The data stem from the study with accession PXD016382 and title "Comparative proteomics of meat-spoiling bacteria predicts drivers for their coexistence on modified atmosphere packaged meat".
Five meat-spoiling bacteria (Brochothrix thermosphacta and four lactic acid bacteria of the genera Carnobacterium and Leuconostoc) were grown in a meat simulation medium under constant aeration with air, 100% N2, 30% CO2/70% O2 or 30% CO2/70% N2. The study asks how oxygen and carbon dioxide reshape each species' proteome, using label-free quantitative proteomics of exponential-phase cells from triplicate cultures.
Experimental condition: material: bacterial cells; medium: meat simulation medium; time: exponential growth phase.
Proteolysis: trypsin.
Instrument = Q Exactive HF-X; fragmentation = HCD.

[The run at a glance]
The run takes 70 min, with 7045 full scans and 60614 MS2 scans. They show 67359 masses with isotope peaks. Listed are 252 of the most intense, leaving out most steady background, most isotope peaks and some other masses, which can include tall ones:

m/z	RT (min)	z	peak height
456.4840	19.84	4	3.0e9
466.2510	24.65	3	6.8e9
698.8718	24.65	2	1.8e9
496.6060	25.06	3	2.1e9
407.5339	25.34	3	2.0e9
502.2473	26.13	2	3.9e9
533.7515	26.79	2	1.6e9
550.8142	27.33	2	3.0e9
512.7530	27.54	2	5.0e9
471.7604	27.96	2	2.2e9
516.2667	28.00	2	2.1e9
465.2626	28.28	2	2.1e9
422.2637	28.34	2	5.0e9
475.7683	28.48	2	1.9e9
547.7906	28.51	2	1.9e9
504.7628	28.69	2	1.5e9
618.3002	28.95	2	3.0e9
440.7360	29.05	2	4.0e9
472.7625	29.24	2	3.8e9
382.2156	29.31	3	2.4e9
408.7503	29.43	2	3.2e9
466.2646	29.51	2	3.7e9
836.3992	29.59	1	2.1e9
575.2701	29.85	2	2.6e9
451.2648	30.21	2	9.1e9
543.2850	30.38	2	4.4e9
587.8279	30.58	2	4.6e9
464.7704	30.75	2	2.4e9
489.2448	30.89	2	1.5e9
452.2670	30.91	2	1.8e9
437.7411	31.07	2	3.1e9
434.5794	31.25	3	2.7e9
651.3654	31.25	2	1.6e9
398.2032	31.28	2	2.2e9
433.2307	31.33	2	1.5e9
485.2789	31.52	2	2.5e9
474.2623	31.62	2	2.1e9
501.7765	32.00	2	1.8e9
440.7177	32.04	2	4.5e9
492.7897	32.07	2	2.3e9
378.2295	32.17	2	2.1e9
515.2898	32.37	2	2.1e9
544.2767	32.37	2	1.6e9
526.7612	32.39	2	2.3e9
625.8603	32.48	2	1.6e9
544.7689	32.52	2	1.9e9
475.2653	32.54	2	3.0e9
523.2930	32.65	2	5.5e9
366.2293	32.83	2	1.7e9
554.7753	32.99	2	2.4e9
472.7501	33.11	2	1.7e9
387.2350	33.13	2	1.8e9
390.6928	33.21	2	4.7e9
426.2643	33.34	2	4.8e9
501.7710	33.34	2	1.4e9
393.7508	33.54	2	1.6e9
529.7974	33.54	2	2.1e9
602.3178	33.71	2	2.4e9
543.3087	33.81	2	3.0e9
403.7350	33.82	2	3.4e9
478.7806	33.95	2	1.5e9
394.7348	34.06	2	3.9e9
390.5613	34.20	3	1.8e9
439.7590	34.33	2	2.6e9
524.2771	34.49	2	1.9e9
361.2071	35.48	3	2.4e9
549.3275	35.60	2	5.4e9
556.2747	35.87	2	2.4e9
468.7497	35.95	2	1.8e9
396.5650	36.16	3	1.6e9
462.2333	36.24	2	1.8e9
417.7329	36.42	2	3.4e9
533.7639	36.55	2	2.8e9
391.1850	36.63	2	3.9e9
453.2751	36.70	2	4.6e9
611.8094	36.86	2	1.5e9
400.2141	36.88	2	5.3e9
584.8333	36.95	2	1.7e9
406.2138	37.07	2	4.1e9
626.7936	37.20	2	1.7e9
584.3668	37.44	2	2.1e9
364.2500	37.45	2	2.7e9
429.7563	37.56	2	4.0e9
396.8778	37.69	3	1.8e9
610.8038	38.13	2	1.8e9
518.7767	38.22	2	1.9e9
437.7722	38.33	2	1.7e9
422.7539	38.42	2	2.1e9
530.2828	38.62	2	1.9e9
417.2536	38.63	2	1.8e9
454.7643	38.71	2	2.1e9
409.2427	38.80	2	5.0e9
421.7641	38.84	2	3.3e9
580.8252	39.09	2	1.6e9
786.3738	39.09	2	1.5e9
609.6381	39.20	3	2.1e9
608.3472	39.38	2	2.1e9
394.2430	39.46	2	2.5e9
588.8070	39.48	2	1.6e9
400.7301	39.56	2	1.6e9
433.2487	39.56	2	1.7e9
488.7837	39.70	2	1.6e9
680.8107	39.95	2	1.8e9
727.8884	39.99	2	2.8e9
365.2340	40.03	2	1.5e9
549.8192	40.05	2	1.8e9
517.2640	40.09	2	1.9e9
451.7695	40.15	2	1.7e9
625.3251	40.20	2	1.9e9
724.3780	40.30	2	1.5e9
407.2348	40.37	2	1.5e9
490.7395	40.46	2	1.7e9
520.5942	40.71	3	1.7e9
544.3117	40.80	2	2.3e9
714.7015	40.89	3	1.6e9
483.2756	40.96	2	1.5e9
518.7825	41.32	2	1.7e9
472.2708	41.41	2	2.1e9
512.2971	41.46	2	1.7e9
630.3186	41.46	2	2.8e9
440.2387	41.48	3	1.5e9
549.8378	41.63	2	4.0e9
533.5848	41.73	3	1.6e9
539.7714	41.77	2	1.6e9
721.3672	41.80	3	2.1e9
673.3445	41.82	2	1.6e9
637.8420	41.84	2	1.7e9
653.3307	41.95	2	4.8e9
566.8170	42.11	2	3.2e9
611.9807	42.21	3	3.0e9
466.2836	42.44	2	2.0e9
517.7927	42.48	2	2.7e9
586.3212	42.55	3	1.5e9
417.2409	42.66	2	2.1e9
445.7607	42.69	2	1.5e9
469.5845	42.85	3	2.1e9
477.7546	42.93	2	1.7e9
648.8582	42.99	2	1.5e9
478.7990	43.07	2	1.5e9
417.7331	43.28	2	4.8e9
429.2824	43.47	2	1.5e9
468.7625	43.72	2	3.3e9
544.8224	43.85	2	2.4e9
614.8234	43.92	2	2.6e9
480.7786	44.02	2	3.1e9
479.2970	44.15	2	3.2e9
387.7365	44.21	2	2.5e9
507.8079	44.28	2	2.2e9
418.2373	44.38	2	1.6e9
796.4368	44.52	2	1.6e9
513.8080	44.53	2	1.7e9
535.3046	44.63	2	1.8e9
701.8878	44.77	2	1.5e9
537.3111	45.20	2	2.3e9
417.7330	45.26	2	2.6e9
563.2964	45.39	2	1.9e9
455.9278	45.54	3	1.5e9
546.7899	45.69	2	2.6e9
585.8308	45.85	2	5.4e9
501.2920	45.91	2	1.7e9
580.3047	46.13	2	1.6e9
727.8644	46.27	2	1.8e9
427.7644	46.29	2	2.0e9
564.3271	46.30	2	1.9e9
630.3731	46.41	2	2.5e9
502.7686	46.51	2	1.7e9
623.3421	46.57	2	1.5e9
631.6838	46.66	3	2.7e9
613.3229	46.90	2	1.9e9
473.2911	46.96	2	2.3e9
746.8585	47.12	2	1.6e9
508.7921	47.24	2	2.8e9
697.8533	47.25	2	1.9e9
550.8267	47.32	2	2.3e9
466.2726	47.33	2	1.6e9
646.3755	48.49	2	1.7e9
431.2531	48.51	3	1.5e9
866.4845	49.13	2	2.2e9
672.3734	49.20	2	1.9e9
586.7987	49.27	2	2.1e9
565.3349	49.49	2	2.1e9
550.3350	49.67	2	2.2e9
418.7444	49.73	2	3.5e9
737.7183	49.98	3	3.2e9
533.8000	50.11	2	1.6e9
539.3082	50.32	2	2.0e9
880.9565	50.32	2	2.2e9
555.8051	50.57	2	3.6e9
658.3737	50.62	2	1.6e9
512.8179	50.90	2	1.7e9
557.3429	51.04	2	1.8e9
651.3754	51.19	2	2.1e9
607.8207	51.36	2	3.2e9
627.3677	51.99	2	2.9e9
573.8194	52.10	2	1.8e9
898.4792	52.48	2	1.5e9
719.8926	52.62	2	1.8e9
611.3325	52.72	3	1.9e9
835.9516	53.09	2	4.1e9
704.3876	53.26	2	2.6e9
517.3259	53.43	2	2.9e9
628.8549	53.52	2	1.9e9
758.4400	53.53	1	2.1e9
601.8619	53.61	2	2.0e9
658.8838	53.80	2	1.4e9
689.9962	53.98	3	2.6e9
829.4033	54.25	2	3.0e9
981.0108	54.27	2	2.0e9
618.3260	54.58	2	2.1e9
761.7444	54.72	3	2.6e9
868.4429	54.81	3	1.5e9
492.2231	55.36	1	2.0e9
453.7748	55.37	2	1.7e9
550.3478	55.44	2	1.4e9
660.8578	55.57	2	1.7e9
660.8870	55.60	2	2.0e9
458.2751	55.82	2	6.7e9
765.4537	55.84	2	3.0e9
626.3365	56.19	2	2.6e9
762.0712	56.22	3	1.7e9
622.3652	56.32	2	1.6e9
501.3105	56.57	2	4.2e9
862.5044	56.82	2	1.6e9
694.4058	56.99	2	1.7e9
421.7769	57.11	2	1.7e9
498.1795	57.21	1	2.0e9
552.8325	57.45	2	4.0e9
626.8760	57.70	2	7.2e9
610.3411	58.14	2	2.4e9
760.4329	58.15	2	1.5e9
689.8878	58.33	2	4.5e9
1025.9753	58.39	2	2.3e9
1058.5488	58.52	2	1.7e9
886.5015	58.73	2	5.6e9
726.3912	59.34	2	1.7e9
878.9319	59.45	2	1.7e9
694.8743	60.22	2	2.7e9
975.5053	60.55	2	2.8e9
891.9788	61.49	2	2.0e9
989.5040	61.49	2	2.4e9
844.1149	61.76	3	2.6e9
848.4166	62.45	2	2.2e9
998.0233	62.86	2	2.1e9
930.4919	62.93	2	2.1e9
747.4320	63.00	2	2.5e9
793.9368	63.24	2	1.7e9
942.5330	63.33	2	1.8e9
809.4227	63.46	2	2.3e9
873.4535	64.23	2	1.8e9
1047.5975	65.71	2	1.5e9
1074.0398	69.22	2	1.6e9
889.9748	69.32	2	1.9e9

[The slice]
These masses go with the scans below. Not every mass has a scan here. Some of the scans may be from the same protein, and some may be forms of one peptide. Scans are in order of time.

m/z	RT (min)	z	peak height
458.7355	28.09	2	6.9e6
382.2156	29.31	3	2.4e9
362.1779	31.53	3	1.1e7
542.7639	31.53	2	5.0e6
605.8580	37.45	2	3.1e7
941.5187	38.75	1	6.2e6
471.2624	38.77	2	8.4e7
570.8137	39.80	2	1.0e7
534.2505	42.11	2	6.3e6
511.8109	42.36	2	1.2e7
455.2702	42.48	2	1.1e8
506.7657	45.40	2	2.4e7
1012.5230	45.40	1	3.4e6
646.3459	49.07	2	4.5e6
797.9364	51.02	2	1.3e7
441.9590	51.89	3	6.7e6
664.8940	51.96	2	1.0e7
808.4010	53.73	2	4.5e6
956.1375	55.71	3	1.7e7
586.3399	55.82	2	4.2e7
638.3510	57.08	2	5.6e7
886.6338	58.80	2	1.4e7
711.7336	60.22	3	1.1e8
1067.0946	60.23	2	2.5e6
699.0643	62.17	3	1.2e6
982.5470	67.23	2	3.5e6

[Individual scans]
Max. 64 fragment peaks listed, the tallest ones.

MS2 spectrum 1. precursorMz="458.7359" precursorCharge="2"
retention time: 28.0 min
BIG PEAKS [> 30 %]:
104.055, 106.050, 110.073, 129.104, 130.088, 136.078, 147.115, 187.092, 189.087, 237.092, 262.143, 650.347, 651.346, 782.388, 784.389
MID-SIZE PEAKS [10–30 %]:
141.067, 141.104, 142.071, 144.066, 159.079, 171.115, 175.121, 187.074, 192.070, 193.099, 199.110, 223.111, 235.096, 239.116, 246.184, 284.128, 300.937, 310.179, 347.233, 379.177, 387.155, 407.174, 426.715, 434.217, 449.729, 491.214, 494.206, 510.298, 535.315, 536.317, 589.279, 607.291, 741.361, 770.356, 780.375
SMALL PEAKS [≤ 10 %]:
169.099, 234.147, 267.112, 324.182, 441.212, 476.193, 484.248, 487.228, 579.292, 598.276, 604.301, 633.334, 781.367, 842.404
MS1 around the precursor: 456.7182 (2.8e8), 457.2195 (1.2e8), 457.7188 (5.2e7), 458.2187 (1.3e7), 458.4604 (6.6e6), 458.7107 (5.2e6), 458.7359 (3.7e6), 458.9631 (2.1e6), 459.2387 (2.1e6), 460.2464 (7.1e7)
Interpretation: [Gln->pyro-Glu]-QTGHSIYK
Reliability: firm
Ions assigned: 147.115 = y1 | 136.078 = immonium Y | 129.104 = y1-H2O | 110.073 = immonium H | 130.088 = y1-NH3 | 589.279 = b6-H2O | 494.206 = b5 | 607.291 = b6 | 407.174 = b4 | 510.298 = y4 | 310.179 = y2 | 379.177 = a4 | 449.729 = p-H2O(2+) | 770.356 = b7 | 579.292 = a6 | 476.193 = b5-H2O | 324.182 = y5(2+)

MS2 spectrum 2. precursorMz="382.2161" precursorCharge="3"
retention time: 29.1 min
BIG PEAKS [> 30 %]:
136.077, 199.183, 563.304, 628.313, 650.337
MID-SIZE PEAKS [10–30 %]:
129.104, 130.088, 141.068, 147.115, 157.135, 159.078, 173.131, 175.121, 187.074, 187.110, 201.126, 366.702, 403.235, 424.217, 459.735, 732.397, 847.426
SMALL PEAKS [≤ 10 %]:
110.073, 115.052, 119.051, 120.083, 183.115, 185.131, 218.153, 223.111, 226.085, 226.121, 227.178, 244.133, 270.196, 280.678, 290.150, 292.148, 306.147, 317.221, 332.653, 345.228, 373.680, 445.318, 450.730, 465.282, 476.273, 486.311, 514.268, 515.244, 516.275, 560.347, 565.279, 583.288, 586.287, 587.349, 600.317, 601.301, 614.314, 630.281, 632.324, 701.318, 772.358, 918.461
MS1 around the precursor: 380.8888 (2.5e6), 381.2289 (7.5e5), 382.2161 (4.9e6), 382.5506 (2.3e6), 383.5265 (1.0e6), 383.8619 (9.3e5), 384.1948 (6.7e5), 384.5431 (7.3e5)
Interpretation: LLADGDDKVAK
Reliability: firm
Ions assigned: 199.183 = a2 | 129.104 = y1-H2O | 732.397 = y7 | 459.735 = y9(2+) | 424.217 = y8(2+) | 847.426 = y8 | 147.115 = y1 | 366.702 = y7(2+) | 201.126 = y2-NH3 | 130.088 = y1-NH3 | 227.178 = b2 | 218.153 = y2 | 918.461 = y9 | 317.221 = y3 | 560.347 = y5 | 445.318 = y4 | 450.730 = y9-H2O(2+) | 516.275 = y10(2+) | 280.678 = y5(2+)

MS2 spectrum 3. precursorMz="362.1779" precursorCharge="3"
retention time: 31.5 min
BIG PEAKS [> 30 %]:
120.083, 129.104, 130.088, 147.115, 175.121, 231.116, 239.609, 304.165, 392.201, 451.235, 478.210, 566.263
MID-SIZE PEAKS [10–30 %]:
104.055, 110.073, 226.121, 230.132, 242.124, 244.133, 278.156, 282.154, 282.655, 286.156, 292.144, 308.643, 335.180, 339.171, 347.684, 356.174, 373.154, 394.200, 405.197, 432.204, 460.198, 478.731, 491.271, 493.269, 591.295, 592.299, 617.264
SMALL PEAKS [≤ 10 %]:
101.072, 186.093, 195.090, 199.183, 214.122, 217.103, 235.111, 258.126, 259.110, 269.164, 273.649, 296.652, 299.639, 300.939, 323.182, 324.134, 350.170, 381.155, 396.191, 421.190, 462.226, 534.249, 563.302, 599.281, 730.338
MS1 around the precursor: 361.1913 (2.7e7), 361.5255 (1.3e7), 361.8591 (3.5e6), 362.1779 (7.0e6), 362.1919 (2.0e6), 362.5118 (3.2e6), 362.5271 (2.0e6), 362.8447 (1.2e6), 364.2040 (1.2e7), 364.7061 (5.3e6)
Interpretation: QFDKDFER
Reliability: firm
Ions assigned: 120.083 = immonium F | 451.235 = y3 | 566.263 = y4 | 304.165 = y2 | 175.121 = y1 | 356.174 = p-H2O(3+) | 226.121 = y3(2+) | 405.197 = y6(2+) | 617.264 = b5-NH3 | 308.643 = b5-H2O(2+) | 347.684 = y5(2+) | 286.156 = y2-H2O | 373.154 = b3-H2O | 339.171 = y5-NH3(2+) | 478.731 = y7(2+) | 396.191 = y6-H2O(2+) | 101.072 = a1 | 259.110 = b2-NH3 | 258.126 = b2-H2O

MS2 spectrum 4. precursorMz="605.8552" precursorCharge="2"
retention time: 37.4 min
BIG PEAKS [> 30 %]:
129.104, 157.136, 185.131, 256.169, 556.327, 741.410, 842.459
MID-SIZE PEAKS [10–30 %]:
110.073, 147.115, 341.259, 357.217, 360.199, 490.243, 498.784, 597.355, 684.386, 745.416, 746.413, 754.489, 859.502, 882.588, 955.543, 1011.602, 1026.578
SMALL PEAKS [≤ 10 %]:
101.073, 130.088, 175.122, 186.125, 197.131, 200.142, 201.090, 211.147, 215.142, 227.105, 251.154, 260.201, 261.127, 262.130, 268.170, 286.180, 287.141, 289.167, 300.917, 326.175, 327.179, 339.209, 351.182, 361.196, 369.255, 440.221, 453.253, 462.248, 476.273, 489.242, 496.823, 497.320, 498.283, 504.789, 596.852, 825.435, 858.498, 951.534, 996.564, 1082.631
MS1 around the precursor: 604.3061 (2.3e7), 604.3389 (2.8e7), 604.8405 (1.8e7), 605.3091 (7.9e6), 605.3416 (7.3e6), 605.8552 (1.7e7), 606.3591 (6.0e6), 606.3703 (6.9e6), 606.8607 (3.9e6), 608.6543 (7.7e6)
Interpretation: LAALTGQPVANR
Reliability: firm
Ions assigned: 842.459 = y8 | 556.327 = y5 | 256.169 = b3 | 741.410 = y7 | 185.131 = b2 | 157.136 = a2 | 1026.578 = y10 | 955.543 = y9 | 684.386 = y6 | 357.217 = internal-AALT | 341.259 = a4 | 101.073 = immonium Q | 175.122 = y1 | 286.180 = internal-ALT | 215.142 = internal-LT | 287.141 = internal-TGQ | 197.131 = internal-PV | 596.852 = p-H2O(2+) | 504.789 = y10-H2O(2+) | 369.255 = b4 | 268.170 = internal-PVA | 825.435 = y8-NH3 | 289.167 = y2
Probable second peptide in the scan: KAEQPVLNALK, 2+, precursor 605.87. Ions: 147.115 = y1 | 200.142 = b2 | 260.201 = y2 | 754.489 = y7 | 951.534 = b9 | 1011.602 = y9 | 1082.631 = y10

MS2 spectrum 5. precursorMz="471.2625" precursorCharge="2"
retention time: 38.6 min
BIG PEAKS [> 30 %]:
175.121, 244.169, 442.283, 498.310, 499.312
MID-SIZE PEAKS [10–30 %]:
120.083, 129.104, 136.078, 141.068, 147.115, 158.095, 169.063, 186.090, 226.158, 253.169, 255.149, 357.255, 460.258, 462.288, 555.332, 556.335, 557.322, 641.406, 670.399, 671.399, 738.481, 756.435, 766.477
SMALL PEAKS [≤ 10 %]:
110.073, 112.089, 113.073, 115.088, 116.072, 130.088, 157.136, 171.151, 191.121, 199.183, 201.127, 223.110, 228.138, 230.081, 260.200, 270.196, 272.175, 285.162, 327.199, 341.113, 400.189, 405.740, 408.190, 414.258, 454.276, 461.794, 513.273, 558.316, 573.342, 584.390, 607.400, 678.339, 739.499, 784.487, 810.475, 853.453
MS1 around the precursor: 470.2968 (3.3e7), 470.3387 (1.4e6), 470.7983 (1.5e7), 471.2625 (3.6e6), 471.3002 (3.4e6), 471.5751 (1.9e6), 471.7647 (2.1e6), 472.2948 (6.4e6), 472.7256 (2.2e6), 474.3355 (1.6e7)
Interpretation: ANDGLNLPK
Reliability: firm
Ions assigned: 244.169 = y2 | 756.435 = y7 | 641.406 = y6 | 186.090 = b2 | 147.115 = y1 | 129.104 = y1-H2O | 169.063 = b2-NH3 | 158.095 = a2 | 226.158 = y2-H2O | 357.255 = y3 | 130.088 = y1-NH3 | 584.390 = y5 | 341.113 = b4-NH3 | 400.189 = internal-NDGL | 853.453 = y8-NH3 | 285.162 = internal-GLN | 454.276 = y4-NH3
Probable second peptide in the scan: LRIDGPLR, 2+, precursor 470.30. Ions: 175.121 = y1 | 270.196 = b2 | 442.283 = y4 | 498.310 = b4 | 555.332 = b5 | 670.399 = y6

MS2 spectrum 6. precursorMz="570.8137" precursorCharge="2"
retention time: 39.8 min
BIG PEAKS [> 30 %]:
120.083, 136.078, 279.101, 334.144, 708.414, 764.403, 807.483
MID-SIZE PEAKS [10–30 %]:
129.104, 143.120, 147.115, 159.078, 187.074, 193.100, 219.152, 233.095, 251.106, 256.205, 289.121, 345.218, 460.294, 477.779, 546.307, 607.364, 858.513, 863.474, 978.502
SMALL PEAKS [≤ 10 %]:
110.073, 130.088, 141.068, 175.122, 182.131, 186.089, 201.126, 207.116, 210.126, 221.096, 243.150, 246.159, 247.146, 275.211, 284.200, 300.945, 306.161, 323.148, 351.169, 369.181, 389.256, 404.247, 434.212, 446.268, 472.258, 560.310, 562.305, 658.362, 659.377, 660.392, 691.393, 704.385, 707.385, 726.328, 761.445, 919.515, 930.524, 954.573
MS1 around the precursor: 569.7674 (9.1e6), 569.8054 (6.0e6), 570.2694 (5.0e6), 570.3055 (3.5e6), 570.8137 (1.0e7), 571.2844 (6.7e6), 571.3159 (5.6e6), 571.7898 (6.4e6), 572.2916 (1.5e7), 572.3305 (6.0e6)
Interpretation: DAFVTFANKK
Reliability: firm
Ions assigned: 120.083 = immonium F | 708.414 = y6 | 334.144 = b3 | 807.483 = y7 | 187.074 = b2 | 159.078 = a2 | 129.104 = y1-H2O | 477.779 = y8(2+) | 607.364 = y5 | 147.115 = y1 | 460.294 = y4 | 275.211 = y2 | 389.256 = y3 | 130.088 = y1-NH3 | 404.247 = y7(2+) | 562.305 = p-NH3(2+) | 691.393 = y6-NH3 | 434.212 = internal-TFAN
Probable second peptide in the scan: YDVGFNTPTK, 2+, precursor 571.29. Ions: 279.101 = b2 | 345.218 = y3 | 446.268 = y4 | 560.310 = y5 | 707.385 = y6 | 764.403 = y7 | 863.474 = y8 | 978.502 = y9

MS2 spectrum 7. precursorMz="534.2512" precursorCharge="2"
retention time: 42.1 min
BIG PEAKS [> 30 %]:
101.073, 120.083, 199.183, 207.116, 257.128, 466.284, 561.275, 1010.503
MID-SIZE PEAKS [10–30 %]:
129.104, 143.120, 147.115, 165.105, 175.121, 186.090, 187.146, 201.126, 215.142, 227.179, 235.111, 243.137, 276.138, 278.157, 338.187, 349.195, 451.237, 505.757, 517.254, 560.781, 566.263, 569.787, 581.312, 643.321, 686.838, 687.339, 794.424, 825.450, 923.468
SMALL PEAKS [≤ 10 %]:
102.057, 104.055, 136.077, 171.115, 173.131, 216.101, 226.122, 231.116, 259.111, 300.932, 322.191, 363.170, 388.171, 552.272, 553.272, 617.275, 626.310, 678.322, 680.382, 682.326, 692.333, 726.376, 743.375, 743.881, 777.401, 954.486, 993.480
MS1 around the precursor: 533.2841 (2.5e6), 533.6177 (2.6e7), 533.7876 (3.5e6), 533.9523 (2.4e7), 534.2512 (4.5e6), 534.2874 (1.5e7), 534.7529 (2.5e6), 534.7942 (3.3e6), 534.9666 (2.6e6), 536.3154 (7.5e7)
Compared with scan 3, the neutral mass is about 17.02 Da lighter. Recurring here: scan 3's y1, y3 and y4.
Interpretation: [Gln->pyro-Glu]-QFDKDFER
Reliability: good
Ions assigned: 120.083 = immonium F | 175.121 = y1 | 566.263 = y4 | 451.237 = y3 | 231.116 = a2 | 259.111 = b2

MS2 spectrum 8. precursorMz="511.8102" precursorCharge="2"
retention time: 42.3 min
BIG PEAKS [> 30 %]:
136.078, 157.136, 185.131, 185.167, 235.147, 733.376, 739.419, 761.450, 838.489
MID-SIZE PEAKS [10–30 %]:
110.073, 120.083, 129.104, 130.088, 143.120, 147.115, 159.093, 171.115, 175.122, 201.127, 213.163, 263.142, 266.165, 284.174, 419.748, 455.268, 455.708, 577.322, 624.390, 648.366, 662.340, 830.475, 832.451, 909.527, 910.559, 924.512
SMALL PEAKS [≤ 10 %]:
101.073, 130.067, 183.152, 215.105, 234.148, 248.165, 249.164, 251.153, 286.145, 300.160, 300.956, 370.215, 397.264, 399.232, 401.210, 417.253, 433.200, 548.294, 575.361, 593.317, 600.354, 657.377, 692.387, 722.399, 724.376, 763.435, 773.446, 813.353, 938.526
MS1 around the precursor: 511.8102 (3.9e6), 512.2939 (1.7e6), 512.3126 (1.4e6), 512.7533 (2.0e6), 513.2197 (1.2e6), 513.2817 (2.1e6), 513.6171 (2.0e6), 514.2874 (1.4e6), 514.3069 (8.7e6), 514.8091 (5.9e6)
Interpretation: LAVDLNLHK
Reliability: firm
Ions assigned: 157.136 = a2 | 185.131 = b2 | 838.489 = y7 | 739.419 = y6 | 909.527 = y8 | 624.390 = y5 | 284.174 = y2 | 110.073 = immonium H | 147.115 = y1 | 129.104 = y1-H2O | 419.748 = y7(2+) | 130.088 = y1-NH3 | 266.165 = y2-H2O | 455.268 = y8(2+) | 722.399 = y6-NH3 | 399.232 = b4 | 397.264 = y3 | 286.145 = internal-AVD | 370.215 = y6(2+)

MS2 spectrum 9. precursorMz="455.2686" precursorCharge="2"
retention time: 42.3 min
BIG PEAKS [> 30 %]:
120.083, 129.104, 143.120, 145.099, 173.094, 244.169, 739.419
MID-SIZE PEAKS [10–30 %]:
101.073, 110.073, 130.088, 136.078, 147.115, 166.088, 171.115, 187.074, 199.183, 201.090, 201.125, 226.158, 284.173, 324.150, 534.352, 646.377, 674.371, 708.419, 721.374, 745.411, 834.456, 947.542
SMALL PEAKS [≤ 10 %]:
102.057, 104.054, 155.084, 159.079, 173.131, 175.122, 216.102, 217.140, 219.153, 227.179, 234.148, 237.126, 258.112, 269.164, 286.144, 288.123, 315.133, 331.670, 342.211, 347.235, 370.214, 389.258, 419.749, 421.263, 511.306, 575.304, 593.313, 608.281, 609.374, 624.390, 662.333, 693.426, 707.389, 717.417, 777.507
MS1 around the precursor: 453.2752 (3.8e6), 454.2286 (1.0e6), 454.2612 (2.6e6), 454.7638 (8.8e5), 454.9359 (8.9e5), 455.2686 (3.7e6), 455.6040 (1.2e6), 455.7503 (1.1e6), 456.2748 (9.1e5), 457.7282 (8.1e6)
Relative to scan 8, this peptide measures about 113.08 Da lighter. Shared peaks include scan 8's y1, y2, y5, y6, y6(2+) and y7(2+). Shifted by that mass: that scan's b4 to 286.144 (b3 here).
Interpretation: AVDLNLHK
Reliability: firm
Ions assigned: 143.120 = a2 | 739.419 = y6 | 129.104 = y1-H2O | 147.115 = y1 | 171.115 = b2 | 110.073 = immonium H | 130.088 = y1-NH3 | 284.173 = y2 | 745.411 = b7-H2O | 624.390 = y5 | 286.144 = b3 | 511.306 = y4 | 370.214 = y6(2+) | 419.749 = y7(2+)

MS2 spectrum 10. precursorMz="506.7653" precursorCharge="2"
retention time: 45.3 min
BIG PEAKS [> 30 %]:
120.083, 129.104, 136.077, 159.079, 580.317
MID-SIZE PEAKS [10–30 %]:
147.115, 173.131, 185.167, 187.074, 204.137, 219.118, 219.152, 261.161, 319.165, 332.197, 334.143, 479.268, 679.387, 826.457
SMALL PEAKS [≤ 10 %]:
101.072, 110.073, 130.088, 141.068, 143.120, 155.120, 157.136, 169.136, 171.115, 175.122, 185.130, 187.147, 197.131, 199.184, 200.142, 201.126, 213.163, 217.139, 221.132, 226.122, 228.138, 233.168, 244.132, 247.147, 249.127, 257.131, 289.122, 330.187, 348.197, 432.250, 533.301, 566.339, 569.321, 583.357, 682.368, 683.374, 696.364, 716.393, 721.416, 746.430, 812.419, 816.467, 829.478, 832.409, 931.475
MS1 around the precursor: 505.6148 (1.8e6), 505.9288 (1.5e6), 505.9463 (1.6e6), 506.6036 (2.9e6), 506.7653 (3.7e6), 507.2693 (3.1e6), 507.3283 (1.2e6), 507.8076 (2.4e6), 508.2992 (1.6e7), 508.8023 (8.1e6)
Against scan 6, the neutral mass is about 128.10 Da lighter. Shared peaks include scan 6's b2, b3 and y1. Shifted by that mass: that scan's y3 to 261.161 (y2 here), y4 to 332.197 (y3 here), y5 to 479.268 (y4 here), y6 to 580.317 (y5 here), y7 to 679.387 (y6 here).
Interpretation: DAFVTFANK
Reliability: firm
Ions assigned: 120.083 = immonium F | 580.317 = y5 | 129.104 = y1-H2O | 159.079 = a2 | 173.131 = internal-VT-CO | 679.387 = y6 | 261.161 = y2 | 187.074 = b2 | 334.143 = b3 | 219.152 = internal-FV-CO | 147.115 = y1 | 332.197 = y3 | 826.457 = y7 | 479.268 = y4 | 201.126 = internal-VT | 249.127 = internal-TF | 130.088 = y1-NH3 | 247.147 = internal-FV | 330.187 = internal-FVT-H2O | 244.132 = y2-NH3 | 348.197 = internal-FVT | 221.132 = internal-TF-CO

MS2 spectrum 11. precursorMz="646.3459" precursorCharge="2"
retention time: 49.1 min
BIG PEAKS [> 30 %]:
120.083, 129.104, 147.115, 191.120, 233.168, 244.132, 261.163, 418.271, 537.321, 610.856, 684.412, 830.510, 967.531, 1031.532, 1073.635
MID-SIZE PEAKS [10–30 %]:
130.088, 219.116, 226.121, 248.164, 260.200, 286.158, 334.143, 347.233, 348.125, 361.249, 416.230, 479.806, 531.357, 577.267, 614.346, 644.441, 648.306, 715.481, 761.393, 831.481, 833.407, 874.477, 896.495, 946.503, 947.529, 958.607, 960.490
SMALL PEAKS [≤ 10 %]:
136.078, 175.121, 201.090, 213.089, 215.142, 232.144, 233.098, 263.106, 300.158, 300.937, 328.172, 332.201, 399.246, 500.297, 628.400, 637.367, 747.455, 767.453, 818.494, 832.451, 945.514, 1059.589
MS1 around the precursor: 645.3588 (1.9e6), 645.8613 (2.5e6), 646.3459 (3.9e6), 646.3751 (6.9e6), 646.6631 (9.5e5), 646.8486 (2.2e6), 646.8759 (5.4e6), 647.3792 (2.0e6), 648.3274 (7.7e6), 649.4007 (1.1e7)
Interpretation: FIAEM[Oxidation]PELLGR
Reliability: firm
Ions assigned: 120.083 = immonium F | 233.168 = a2 | 684.412 = y6 | 261.163 = b2 | 1031.532 = y9 | 967.531 = y9-CH4SO | 416.230 = y7(2+) | 960.490 = y8 | 348.125 = internal-AEM[Oxidation] | 614.346 = p-CH4SO(2+) | 896.495 = y8-CH4SO | 332.201 = b3 | 767.453 = y7-CH4SO | 232.144 = y2 | 175.121 = y1
Probable second peptide in the scan: AFDKDAIIASLK, 2+, precursor 646.37. Ions: 147.115 = y1 | 219.116 = b2 | 260.200 = y2 | 334.143 = b3 | 347.233 = y3 | 418.271 = y4 | 531.357 = y5 | 577.267 = b5 | 644.441 = y6 | 648.306 = b6 | 715.481 = y7 | 761.393 = b7 | 830.510 = y8 | 874.477 = b8 | 945.514 = b9 | 958.607 = y9 | 1073.635 = y10

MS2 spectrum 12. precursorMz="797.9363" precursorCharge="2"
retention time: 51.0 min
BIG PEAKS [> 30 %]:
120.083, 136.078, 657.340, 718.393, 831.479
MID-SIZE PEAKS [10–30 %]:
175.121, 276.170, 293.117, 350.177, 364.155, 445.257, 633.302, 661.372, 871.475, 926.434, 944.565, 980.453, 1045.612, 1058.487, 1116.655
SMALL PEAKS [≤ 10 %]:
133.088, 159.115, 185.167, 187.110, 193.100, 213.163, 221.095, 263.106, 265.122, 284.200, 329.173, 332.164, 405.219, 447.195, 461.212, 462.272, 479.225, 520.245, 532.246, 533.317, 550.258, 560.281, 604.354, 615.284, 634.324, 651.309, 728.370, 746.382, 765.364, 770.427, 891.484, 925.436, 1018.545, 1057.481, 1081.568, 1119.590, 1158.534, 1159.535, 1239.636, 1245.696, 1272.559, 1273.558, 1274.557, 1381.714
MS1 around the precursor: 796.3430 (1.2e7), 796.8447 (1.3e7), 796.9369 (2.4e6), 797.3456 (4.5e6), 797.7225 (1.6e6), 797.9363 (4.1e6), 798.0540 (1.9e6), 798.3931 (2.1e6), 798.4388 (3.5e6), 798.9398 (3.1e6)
Interpretation: SVYEATLLGGAASVTR
Reliability: firm
Ions assigned: 718.393 = y8 | 831.479 = y9 | 136.078 = immonium Y | 1045.612 = y11 | 661.372 = y7 | 944.565 = y10 | 293.117 = internal-YE | 364.155 = internal-YEA | 633.302 = b6-H2O | 1116.655 = y12 | 175.121 = y1 | 276.170 = y2 | 350.177 = b3 | 332.164 = b3-H2O | 159.115 = a2 | 187.110 = b2 | 746.382 = b7-H2O | 462.272 = y4 | 1245.696 = y13 | 479.225 = b4 | 651.309 = b6 | 604.354 = y6 | 532.246 = b5-H2O | 461.212 = b4-H2O | 284.200 = internal-LLG | 265.122 = internal-YE-CO | 550.258 = b5

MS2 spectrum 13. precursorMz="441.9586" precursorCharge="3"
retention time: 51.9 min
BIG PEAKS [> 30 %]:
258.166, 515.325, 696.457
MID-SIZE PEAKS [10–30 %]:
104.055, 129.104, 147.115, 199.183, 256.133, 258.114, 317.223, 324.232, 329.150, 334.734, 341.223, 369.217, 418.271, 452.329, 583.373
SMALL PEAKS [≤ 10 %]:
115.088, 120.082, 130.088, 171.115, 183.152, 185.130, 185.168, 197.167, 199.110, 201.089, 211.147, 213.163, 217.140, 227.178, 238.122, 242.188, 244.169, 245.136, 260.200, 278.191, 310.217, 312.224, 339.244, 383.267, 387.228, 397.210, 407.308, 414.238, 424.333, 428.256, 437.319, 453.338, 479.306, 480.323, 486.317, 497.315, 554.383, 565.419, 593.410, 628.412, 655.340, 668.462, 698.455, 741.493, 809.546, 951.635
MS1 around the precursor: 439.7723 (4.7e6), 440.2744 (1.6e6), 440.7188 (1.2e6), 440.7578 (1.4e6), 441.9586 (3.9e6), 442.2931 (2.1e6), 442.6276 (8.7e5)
Interpretation: MLKPILIPTGIK
Reliability: firm
Ions assigned: 515.325 = y5 | 696.457 = b6 | 258.166 = y5(2+) | 129.104 = y1-H2O | 452.329 = internal-LKPI | 418.271 = y4 | 369.217 = internal-IPTG | 324.232 = internal-PIL | 256.133 = internal-PTG | 317.223 = y3 | 583.373 = b5 | 147.115 = y1 | 199.183 = internal-IL-CO | 104.055 = immonium M | 217.140 = a2 | 211.147 = internal-PI | 628.412 = y6 | 183.152 = internal-PI-CO | 497.315 = y5-H2O | 227.178 = internal-IL | 238.122 = internal-PTG-H2O | 199.110 = internal-PT | 130.088 = y1-NH3 | 245.136 = b2 | 339.244 = internal-LKP | 951.635 = y9 | 260.200 = y2 | 668.462 = a6 | 171.115 = internal-GI | 437.319 = internal-PILI | 809.546 = b7 | 242.188 = y2-H2O | 741.493 = y7

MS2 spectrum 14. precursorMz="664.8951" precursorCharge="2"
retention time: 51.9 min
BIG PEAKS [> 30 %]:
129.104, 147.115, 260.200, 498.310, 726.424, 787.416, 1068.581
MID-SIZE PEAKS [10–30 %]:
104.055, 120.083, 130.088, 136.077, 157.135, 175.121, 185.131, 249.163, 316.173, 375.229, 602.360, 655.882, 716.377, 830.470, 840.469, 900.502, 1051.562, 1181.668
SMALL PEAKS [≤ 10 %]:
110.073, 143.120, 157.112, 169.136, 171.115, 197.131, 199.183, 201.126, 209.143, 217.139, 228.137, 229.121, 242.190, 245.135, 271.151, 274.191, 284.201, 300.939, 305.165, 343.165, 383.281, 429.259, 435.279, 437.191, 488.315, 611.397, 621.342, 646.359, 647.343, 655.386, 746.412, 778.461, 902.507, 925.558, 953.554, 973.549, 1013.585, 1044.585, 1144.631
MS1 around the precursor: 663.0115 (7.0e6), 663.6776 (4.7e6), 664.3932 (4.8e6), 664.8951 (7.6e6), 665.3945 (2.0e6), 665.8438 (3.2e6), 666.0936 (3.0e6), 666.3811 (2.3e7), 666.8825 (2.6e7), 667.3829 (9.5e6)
Interpretation: RILDLDNLDLK with an M+1 precursor
Reliability: firm
Ions assigned: 1068.581 = b9 | 260.200 = y2 | 147.115 = y1 | 129.104 = y1-H2O | 726.424 = b6 | 498.310 = b4 | 130.088 = y1-NH3 | 840.469 = b7 | 655.882 = p-NH3(2+) | 1181.668 = b10 | 375.229 = y3 | 602.360 = y5 | 1051.562 = b9-NH3 | 830.470 = y7 | 242.190 = y2-H2O | 611.397 = b5 | 953.554 = b8 | 925.558 = a8 | 655.386 = p-H2O(2+) | 383.281 = b3 | 488.315 = y4 | 343.165 = internal-LDN | 201.126 = internal-LD-CO | 229.121 = internal-LD | 228.137 = internal-NL

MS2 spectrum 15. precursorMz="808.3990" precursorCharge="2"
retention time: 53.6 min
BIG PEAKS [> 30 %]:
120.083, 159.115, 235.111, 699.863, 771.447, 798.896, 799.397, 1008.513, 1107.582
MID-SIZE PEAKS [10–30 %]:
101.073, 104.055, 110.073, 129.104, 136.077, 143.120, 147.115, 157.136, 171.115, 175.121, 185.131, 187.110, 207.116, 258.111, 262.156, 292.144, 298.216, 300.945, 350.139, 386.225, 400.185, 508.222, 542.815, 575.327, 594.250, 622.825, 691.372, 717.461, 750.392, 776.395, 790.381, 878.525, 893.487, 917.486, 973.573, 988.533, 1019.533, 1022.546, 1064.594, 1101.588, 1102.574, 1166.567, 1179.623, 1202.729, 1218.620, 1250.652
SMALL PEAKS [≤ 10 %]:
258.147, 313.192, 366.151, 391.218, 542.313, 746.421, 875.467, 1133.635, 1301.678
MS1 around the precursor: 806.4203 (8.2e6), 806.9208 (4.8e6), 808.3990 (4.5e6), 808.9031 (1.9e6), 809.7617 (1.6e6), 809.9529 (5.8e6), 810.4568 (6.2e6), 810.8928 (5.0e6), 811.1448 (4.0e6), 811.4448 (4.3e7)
Interpretation: AYMADGEYLQLVSR
Reliability: good
Ions assigned: 799.397 = p-H2O(2+) | 235.111 = b2 | 207.116 = a2 | 175.121 = y1 | 350.139 = internal-GEY | 1250.652 = y11 | 104.055 = immonium M | 1064.594 = y9 | 136.077 = immonium Y | 1179.623 = y10 | 878.525 = y7 | 101.073 = immonium Q | 262.156 = y2 | 366.151 = b3

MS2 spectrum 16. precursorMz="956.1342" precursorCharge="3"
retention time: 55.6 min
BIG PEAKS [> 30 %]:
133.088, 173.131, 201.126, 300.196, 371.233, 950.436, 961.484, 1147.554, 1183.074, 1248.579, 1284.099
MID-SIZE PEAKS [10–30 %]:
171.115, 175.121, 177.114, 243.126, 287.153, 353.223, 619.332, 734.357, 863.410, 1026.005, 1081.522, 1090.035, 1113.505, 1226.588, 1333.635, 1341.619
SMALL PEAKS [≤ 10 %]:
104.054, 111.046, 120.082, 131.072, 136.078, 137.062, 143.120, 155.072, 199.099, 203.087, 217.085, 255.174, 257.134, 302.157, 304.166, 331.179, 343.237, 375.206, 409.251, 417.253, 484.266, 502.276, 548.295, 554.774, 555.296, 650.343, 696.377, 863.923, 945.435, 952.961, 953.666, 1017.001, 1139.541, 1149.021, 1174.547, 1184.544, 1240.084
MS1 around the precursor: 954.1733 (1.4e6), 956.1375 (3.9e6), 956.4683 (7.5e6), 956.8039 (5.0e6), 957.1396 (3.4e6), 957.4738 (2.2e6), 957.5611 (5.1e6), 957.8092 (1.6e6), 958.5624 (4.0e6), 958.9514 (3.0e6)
Interpretation: SIVAMADQEPVRVEDLYSEDAMLER
Reliability: firm
Ions assigned: 201.126 = b2 | 173.131 = a2 | 300.196 = b3 | 1183.074 = y20(2+) | 1284.099 = y22(2+) | 371.233 = b4 | 1248.579 = y21(2+) | 1147.554 = y19(2+) | 961.484 = y16(2+) | 950.436 = y8 | 1333.635 = y23(2+) | 619.332 = y5 | 1090.035 = y18(2+) | 1113.505 = y9 | 863.410 = y7 | 1026.005 = y17(2+) | 1226.588 = y10 | 175.121 = y1 | 353.223 = b4-H2O | 1081.522 = y18-NH3(2+) | 1341.619 = y11 | 171.115 = internal-VA | 734.357 = y6 | 136.078 = immonium Y | 502.276 = b5 | 484.266 = b5-H2O | 203.087 = internal-AM | 302.157 = internal-VAM | 696.377 = internal-PVRVED | 104.054 = immonium M | 417.253 = y3 | 304.166 = y2 | 548.295 = y4 | 143.120 = internal-VA-CO | 343.237 = a4 | 1240.084 = y21-NH3(2+) | 952.961 = y16-NH3(2+) | 217.085 = internal-SE | 1174.547 = y20-NH3(2+) | 1017.001 = y17-H2O(2+)

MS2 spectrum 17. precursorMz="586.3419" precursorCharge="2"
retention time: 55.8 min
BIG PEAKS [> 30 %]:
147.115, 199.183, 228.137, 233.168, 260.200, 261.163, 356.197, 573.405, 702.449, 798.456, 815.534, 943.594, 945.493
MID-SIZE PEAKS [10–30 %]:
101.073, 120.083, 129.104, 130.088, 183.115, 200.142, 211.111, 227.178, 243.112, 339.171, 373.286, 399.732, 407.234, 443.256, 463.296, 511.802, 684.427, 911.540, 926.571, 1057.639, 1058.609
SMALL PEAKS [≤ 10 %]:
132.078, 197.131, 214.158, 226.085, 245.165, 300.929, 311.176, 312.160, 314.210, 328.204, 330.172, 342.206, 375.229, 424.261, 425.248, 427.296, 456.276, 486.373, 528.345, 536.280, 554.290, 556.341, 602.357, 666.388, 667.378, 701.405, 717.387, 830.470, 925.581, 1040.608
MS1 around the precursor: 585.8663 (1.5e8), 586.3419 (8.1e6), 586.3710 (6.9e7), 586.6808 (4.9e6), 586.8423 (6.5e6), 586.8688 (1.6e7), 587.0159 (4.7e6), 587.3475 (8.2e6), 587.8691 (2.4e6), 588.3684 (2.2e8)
Interpretation: ILDLDNLDLK
Reliability: firm
Ions assigned: 147.115 = y1 | 199.183 = a2 | 945.493 = y8 | 260.200 = y2 | 130.088 = y1-NH3 | 129.104 = y1-H2O | 227.178 = b2 | 830.470 = y7 | 717.387 = y6 | 314.210 = a3 | 342.206 = b3 | 375.229 = y3 | 602.357 = y5
Probable second peptide in the scan: LNQLESLLIK, 2+, precursor 585.87. Ions: 228.137 = b2 | 356.197 = b3 | 373.286 = y3 | 486.373 = y4 | 573.405 = y5 | 702.449 = y6 | 815.534 = y7 | 943.594 = y8 | 1057.639 = y9

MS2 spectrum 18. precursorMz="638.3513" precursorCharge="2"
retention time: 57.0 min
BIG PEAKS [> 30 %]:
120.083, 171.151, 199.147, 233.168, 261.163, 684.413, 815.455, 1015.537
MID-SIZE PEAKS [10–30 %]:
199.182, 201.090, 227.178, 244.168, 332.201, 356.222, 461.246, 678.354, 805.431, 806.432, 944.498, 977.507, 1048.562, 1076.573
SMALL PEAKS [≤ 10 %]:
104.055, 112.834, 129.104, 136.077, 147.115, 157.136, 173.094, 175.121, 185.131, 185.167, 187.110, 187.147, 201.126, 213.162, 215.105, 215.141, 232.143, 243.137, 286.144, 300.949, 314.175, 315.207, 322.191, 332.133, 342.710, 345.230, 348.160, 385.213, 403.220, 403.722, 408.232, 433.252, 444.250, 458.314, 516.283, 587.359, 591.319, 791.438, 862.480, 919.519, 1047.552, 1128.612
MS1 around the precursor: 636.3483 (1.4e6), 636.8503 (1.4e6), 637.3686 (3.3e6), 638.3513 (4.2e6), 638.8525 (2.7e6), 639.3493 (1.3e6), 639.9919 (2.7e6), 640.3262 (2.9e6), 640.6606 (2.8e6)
Relative to scan 11, this peptide measures about 15.99 Da lighter. Shared peaks include scan 11's b2, b3, y1, y2 and y6. Shifted by that mass, divided by the ion's charge: that scan's y7(2+) to 408.232, y8 to 944.498, y9 to 1015.537.
Interpretation: FIAEMPELLGR
Reliability: firm
Ions assigned: 233.168 = a2 | 1015.537 = y9 | 684.413 = y6 | 120.083 = immonium F | 261.163 = b2 | 815.455 = y7 | 944.498 = y8 | 199.182 = internal-LL-CO | 227.178 = internal-LL | 356.222 = internal-ELL | 201.090 = internal-AE | 332.201 = b3 | 461.246 = b4 | 332.133 = internal-AEM | 458.314 = y4 | 314.175 = internal-IAE | 342.710 = y6(2+) | 175.121 = y1 | 232.143 = y2 | 104.055 = immonium M | 433.252 = a4 | 215.141 = internal-EL-CO | 243.137 = internal-EL | 345.230 = y3 | 185.131 = internal-IA | 587.359 = y5 | 408.232 = y7(2+) | 173.094 = internal-AE-CO | 1128.612 = y10 | 157.136 = internal-IA-CO

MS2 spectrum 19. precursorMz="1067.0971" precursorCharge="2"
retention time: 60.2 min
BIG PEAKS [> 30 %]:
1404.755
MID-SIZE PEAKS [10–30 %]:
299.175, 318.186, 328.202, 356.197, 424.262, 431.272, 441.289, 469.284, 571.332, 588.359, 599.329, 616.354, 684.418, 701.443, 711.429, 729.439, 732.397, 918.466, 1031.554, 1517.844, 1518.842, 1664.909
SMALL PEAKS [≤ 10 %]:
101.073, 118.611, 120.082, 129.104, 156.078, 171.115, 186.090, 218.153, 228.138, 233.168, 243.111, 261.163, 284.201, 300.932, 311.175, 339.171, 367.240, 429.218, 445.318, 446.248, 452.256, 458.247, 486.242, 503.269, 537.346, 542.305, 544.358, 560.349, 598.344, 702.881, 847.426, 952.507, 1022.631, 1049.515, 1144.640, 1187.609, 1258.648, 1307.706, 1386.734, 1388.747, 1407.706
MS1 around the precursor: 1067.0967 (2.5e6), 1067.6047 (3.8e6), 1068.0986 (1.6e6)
Against scan 2, the neutral mass is about 988.55 Da heavier. The peaks in common include scan 2's y2, y4, y5, y7, y8 and y9.
Interpretation: IGQGIFLPYLLADGDDKVAK
Reliability: firm
Ions assigned: 1404.755 = y13 | 356.197 = b4 | 732.397 = y7 | 441.289 = a5 | 616.354 = b6 | 431.272 = internal-GIFL | 1664.909 = y15 | 318.186 = internal-GIF | 599.329 = b6-NH3 | 299.175 = b3 | 1518.842 = y14 13C | 918.466 = y9 | 1031.554 = y10 | 1517.844 = y14 | 701.443 = a7 | 588.359 = a6 | 711.429 = b7-H2O | 729.439 = b7 | 469.284 = b5 | 328.202 = a4 | 560.349 = y5 | 847.426 = y8 | 598.344 = b6-H2O | 120.082 = immonium F | 1144.640 = y11 | 452.256 = b5-NH3 | 243.111 = internal-GQG | 445.318 = y4 | 186.090 = internal-GQ | 702.881 = y13(2+) | 1386.734 = y13-H2O | 101.073 = immonium Q | 261.163 = internal-IF | 218.153 = y2 | 339.171 = b4-NH3 | 446.248 = internal-QGIF | 171.115 = b2 | 1307.706 = y12 | 233.168 = internal-IF-CO | 129.104 = y1-H2O

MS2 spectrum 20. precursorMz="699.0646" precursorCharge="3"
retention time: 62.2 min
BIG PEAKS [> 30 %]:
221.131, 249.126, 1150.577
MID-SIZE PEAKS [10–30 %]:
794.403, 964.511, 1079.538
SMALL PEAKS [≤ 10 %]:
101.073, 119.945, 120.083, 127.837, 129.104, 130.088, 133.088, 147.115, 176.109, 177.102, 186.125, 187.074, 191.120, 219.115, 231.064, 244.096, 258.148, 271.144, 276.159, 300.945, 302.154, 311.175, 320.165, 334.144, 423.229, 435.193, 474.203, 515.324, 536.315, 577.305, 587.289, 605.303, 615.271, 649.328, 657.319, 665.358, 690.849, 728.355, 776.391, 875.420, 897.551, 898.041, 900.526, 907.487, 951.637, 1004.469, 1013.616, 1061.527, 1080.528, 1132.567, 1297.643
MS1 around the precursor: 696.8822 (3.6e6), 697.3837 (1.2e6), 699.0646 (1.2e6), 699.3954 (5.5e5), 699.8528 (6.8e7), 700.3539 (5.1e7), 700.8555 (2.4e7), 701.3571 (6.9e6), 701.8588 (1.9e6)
Interpretation: FARSTQDALNTIKLLFEK
Reliability: good
Ions assigned: 120.083 = immonium F | 423.229 = y3 | 536.315 = y4 | 147.115 = y1 | 101.073 = immonium Q | 129.104 = y1-H2O | 276.159 = y2 | 191.120 = a2 | 258.148 = y2-H2O | 219.115 = b2 | 130.088 = y1-NH3

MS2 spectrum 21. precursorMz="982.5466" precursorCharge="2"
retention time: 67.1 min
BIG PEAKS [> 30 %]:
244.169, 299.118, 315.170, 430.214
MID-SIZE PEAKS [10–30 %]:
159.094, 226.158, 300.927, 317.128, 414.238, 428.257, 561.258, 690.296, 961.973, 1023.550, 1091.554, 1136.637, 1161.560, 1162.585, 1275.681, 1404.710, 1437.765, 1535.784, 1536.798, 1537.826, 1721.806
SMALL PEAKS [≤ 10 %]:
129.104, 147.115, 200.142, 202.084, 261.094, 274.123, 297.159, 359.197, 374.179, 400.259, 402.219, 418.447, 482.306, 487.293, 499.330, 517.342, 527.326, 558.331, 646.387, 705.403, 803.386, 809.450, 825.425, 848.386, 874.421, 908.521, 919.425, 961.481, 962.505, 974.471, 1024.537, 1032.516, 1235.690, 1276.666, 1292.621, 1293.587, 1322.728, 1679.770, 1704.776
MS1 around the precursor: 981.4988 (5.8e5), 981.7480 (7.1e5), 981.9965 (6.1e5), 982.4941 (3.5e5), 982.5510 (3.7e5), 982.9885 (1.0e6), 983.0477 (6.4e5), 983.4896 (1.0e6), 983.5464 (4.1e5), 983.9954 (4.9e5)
Interpretation: ISNLVDSVLDVYETGVLK
Reliability: firm
Ions assigned: 315.170 = b3 | 1437.765 = y13 | 1136.637 = y10 | 428.257 = b4 | 414.238 = internal-SNLV | 1023.550 = y9 | 129.104 = y1-H2O | 400.259 = a4 | 147.115 = y1 | 517.342 = y5 | 297.159 = b3-H2O | 1322.728 = y12 | 527.326 = b5 | 809.450 = y7 | 646.387 = y6 | 908.521 = y8 | 499.330 = y5-H2O

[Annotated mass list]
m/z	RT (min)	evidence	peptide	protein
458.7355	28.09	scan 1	[Gln->pyro-Glu]-QTGHSIYK	UPF0223 family protein (A0A9Q3SUN0)
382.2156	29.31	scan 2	LLADGDDKVAK	dUTP diphosphatase (A0ABP2BBR4)
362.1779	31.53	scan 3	QFDKDFER	UPF0223 family protein (A0A9Q3SUN0)
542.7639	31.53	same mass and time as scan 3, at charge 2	QFDKDFER	UPF0223 family protein (A0A9Q3SUN0)
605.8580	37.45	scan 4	LAALTGQPVANR	Xylose-responsive transcription regulator, ROK family (A0ABM9V7W9)
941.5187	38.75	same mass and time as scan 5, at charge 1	ANDGLNLPK	dUTP diphosphatase (A0ABP2BBR4)
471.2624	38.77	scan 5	ANDGLNLPK	dUTP diphosphatase (A0ABP2BBR4)
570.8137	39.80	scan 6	DAFVTFANKK	Xylose-responsive transcription regulator, ROK family (A0ABM9V7W9)
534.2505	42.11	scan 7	[Gln->pyro-Glu]-QFDKDFER	UPF0223 family protein (A0A9Q3SUN0)
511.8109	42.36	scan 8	LAVDLNLHK	Xylose-responsive transcription regulator, ROK family (A0ABM9V7W9)
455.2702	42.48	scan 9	AVDLNLHK	Xylose-responsive transcription regulator, ROK family (A0ABM9V7W9)
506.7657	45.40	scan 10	DAFVTFANK	Xylose-responsive transcription regulator, ROK family (A0ABM9V7W9)
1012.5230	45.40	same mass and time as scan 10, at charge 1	DAFVTFANK	Xylose-responsive transcription regulator, ROK family (A0ABM9V7W9)
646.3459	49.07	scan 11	FIAEM[Oxidation]PELLGR	Xylose-responsive transcription regulator, ROK family (A0ABM9V7W9)
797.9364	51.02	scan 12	SVYEATLLGGAASVTR	Xylose-responsive transcription regulator, ROK family (A0ABM9V7W9)
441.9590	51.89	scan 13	MLKPILIPTGIK	a variant or close relative of dUTP diphosphatase (A0ABP2BBR4)
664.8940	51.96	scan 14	RILDLDNLDLK with an M+1 precursor	Xylose-responsive transcription regulator, ROK family (A0ABM9V7W9)
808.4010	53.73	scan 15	AYMADGEYLQLVSR	dUTP diphosphatase (A0ABP2BBR4)
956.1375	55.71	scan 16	SIVAMADQEPVRVEDLYSEDAMLER	Xylose-responsive transcription regulator, ROK family (A0ABM9V7W9)
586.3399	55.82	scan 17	ILDLDNLDLK	Xylose-responsive transcription regulator, ROK family (A0ABM9V7W9)
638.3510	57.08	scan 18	FIAEMPELLGR	Xylose-responsive transcription regulator, ROK family (A0ABM9V7W9)
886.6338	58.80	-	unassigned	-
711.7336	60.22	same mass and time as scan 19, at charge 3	IGQGIFLPYLLADGDDKVAK	dUTP diphosphatase (A0ABP2BBR4)
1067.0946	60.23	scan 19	IGQGIFLPYLLADGDDKVAK	dUTP diphosphatase (A0ABP2BBR4)
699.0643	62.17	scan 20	FARSTQDALNTIKLLFEK	-
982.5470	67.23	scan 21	ISNLVDSVLDVYETGVLK	UPF0223 family protein (A0A9Q3SUN0)

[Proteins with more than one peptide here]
- Scans 1, 3, 7 and 21: 3 peptides of UPF0223 family protein (C122C_0301, A0A9Q3SUN0). These scans cover residues 21-38 and 60-75 of its 90 residues.
- Scans 2, 5, 13, 15 and 19: 5 peptides of dUTP diphosphatase (C122C_1599, A0ABP2BBR4) or of its close relatives.
- Scans 4, 6, 8, 9, 10, 11, 12, 14, 16, 17 and 18: 10 peptides of Xylose-responsive transcription regulator, ROK family (C122C_1694, A0ABM9V7W9). These scans cover residues 32-40, 245-291, 328-338 and 360-386 of its 389 residues.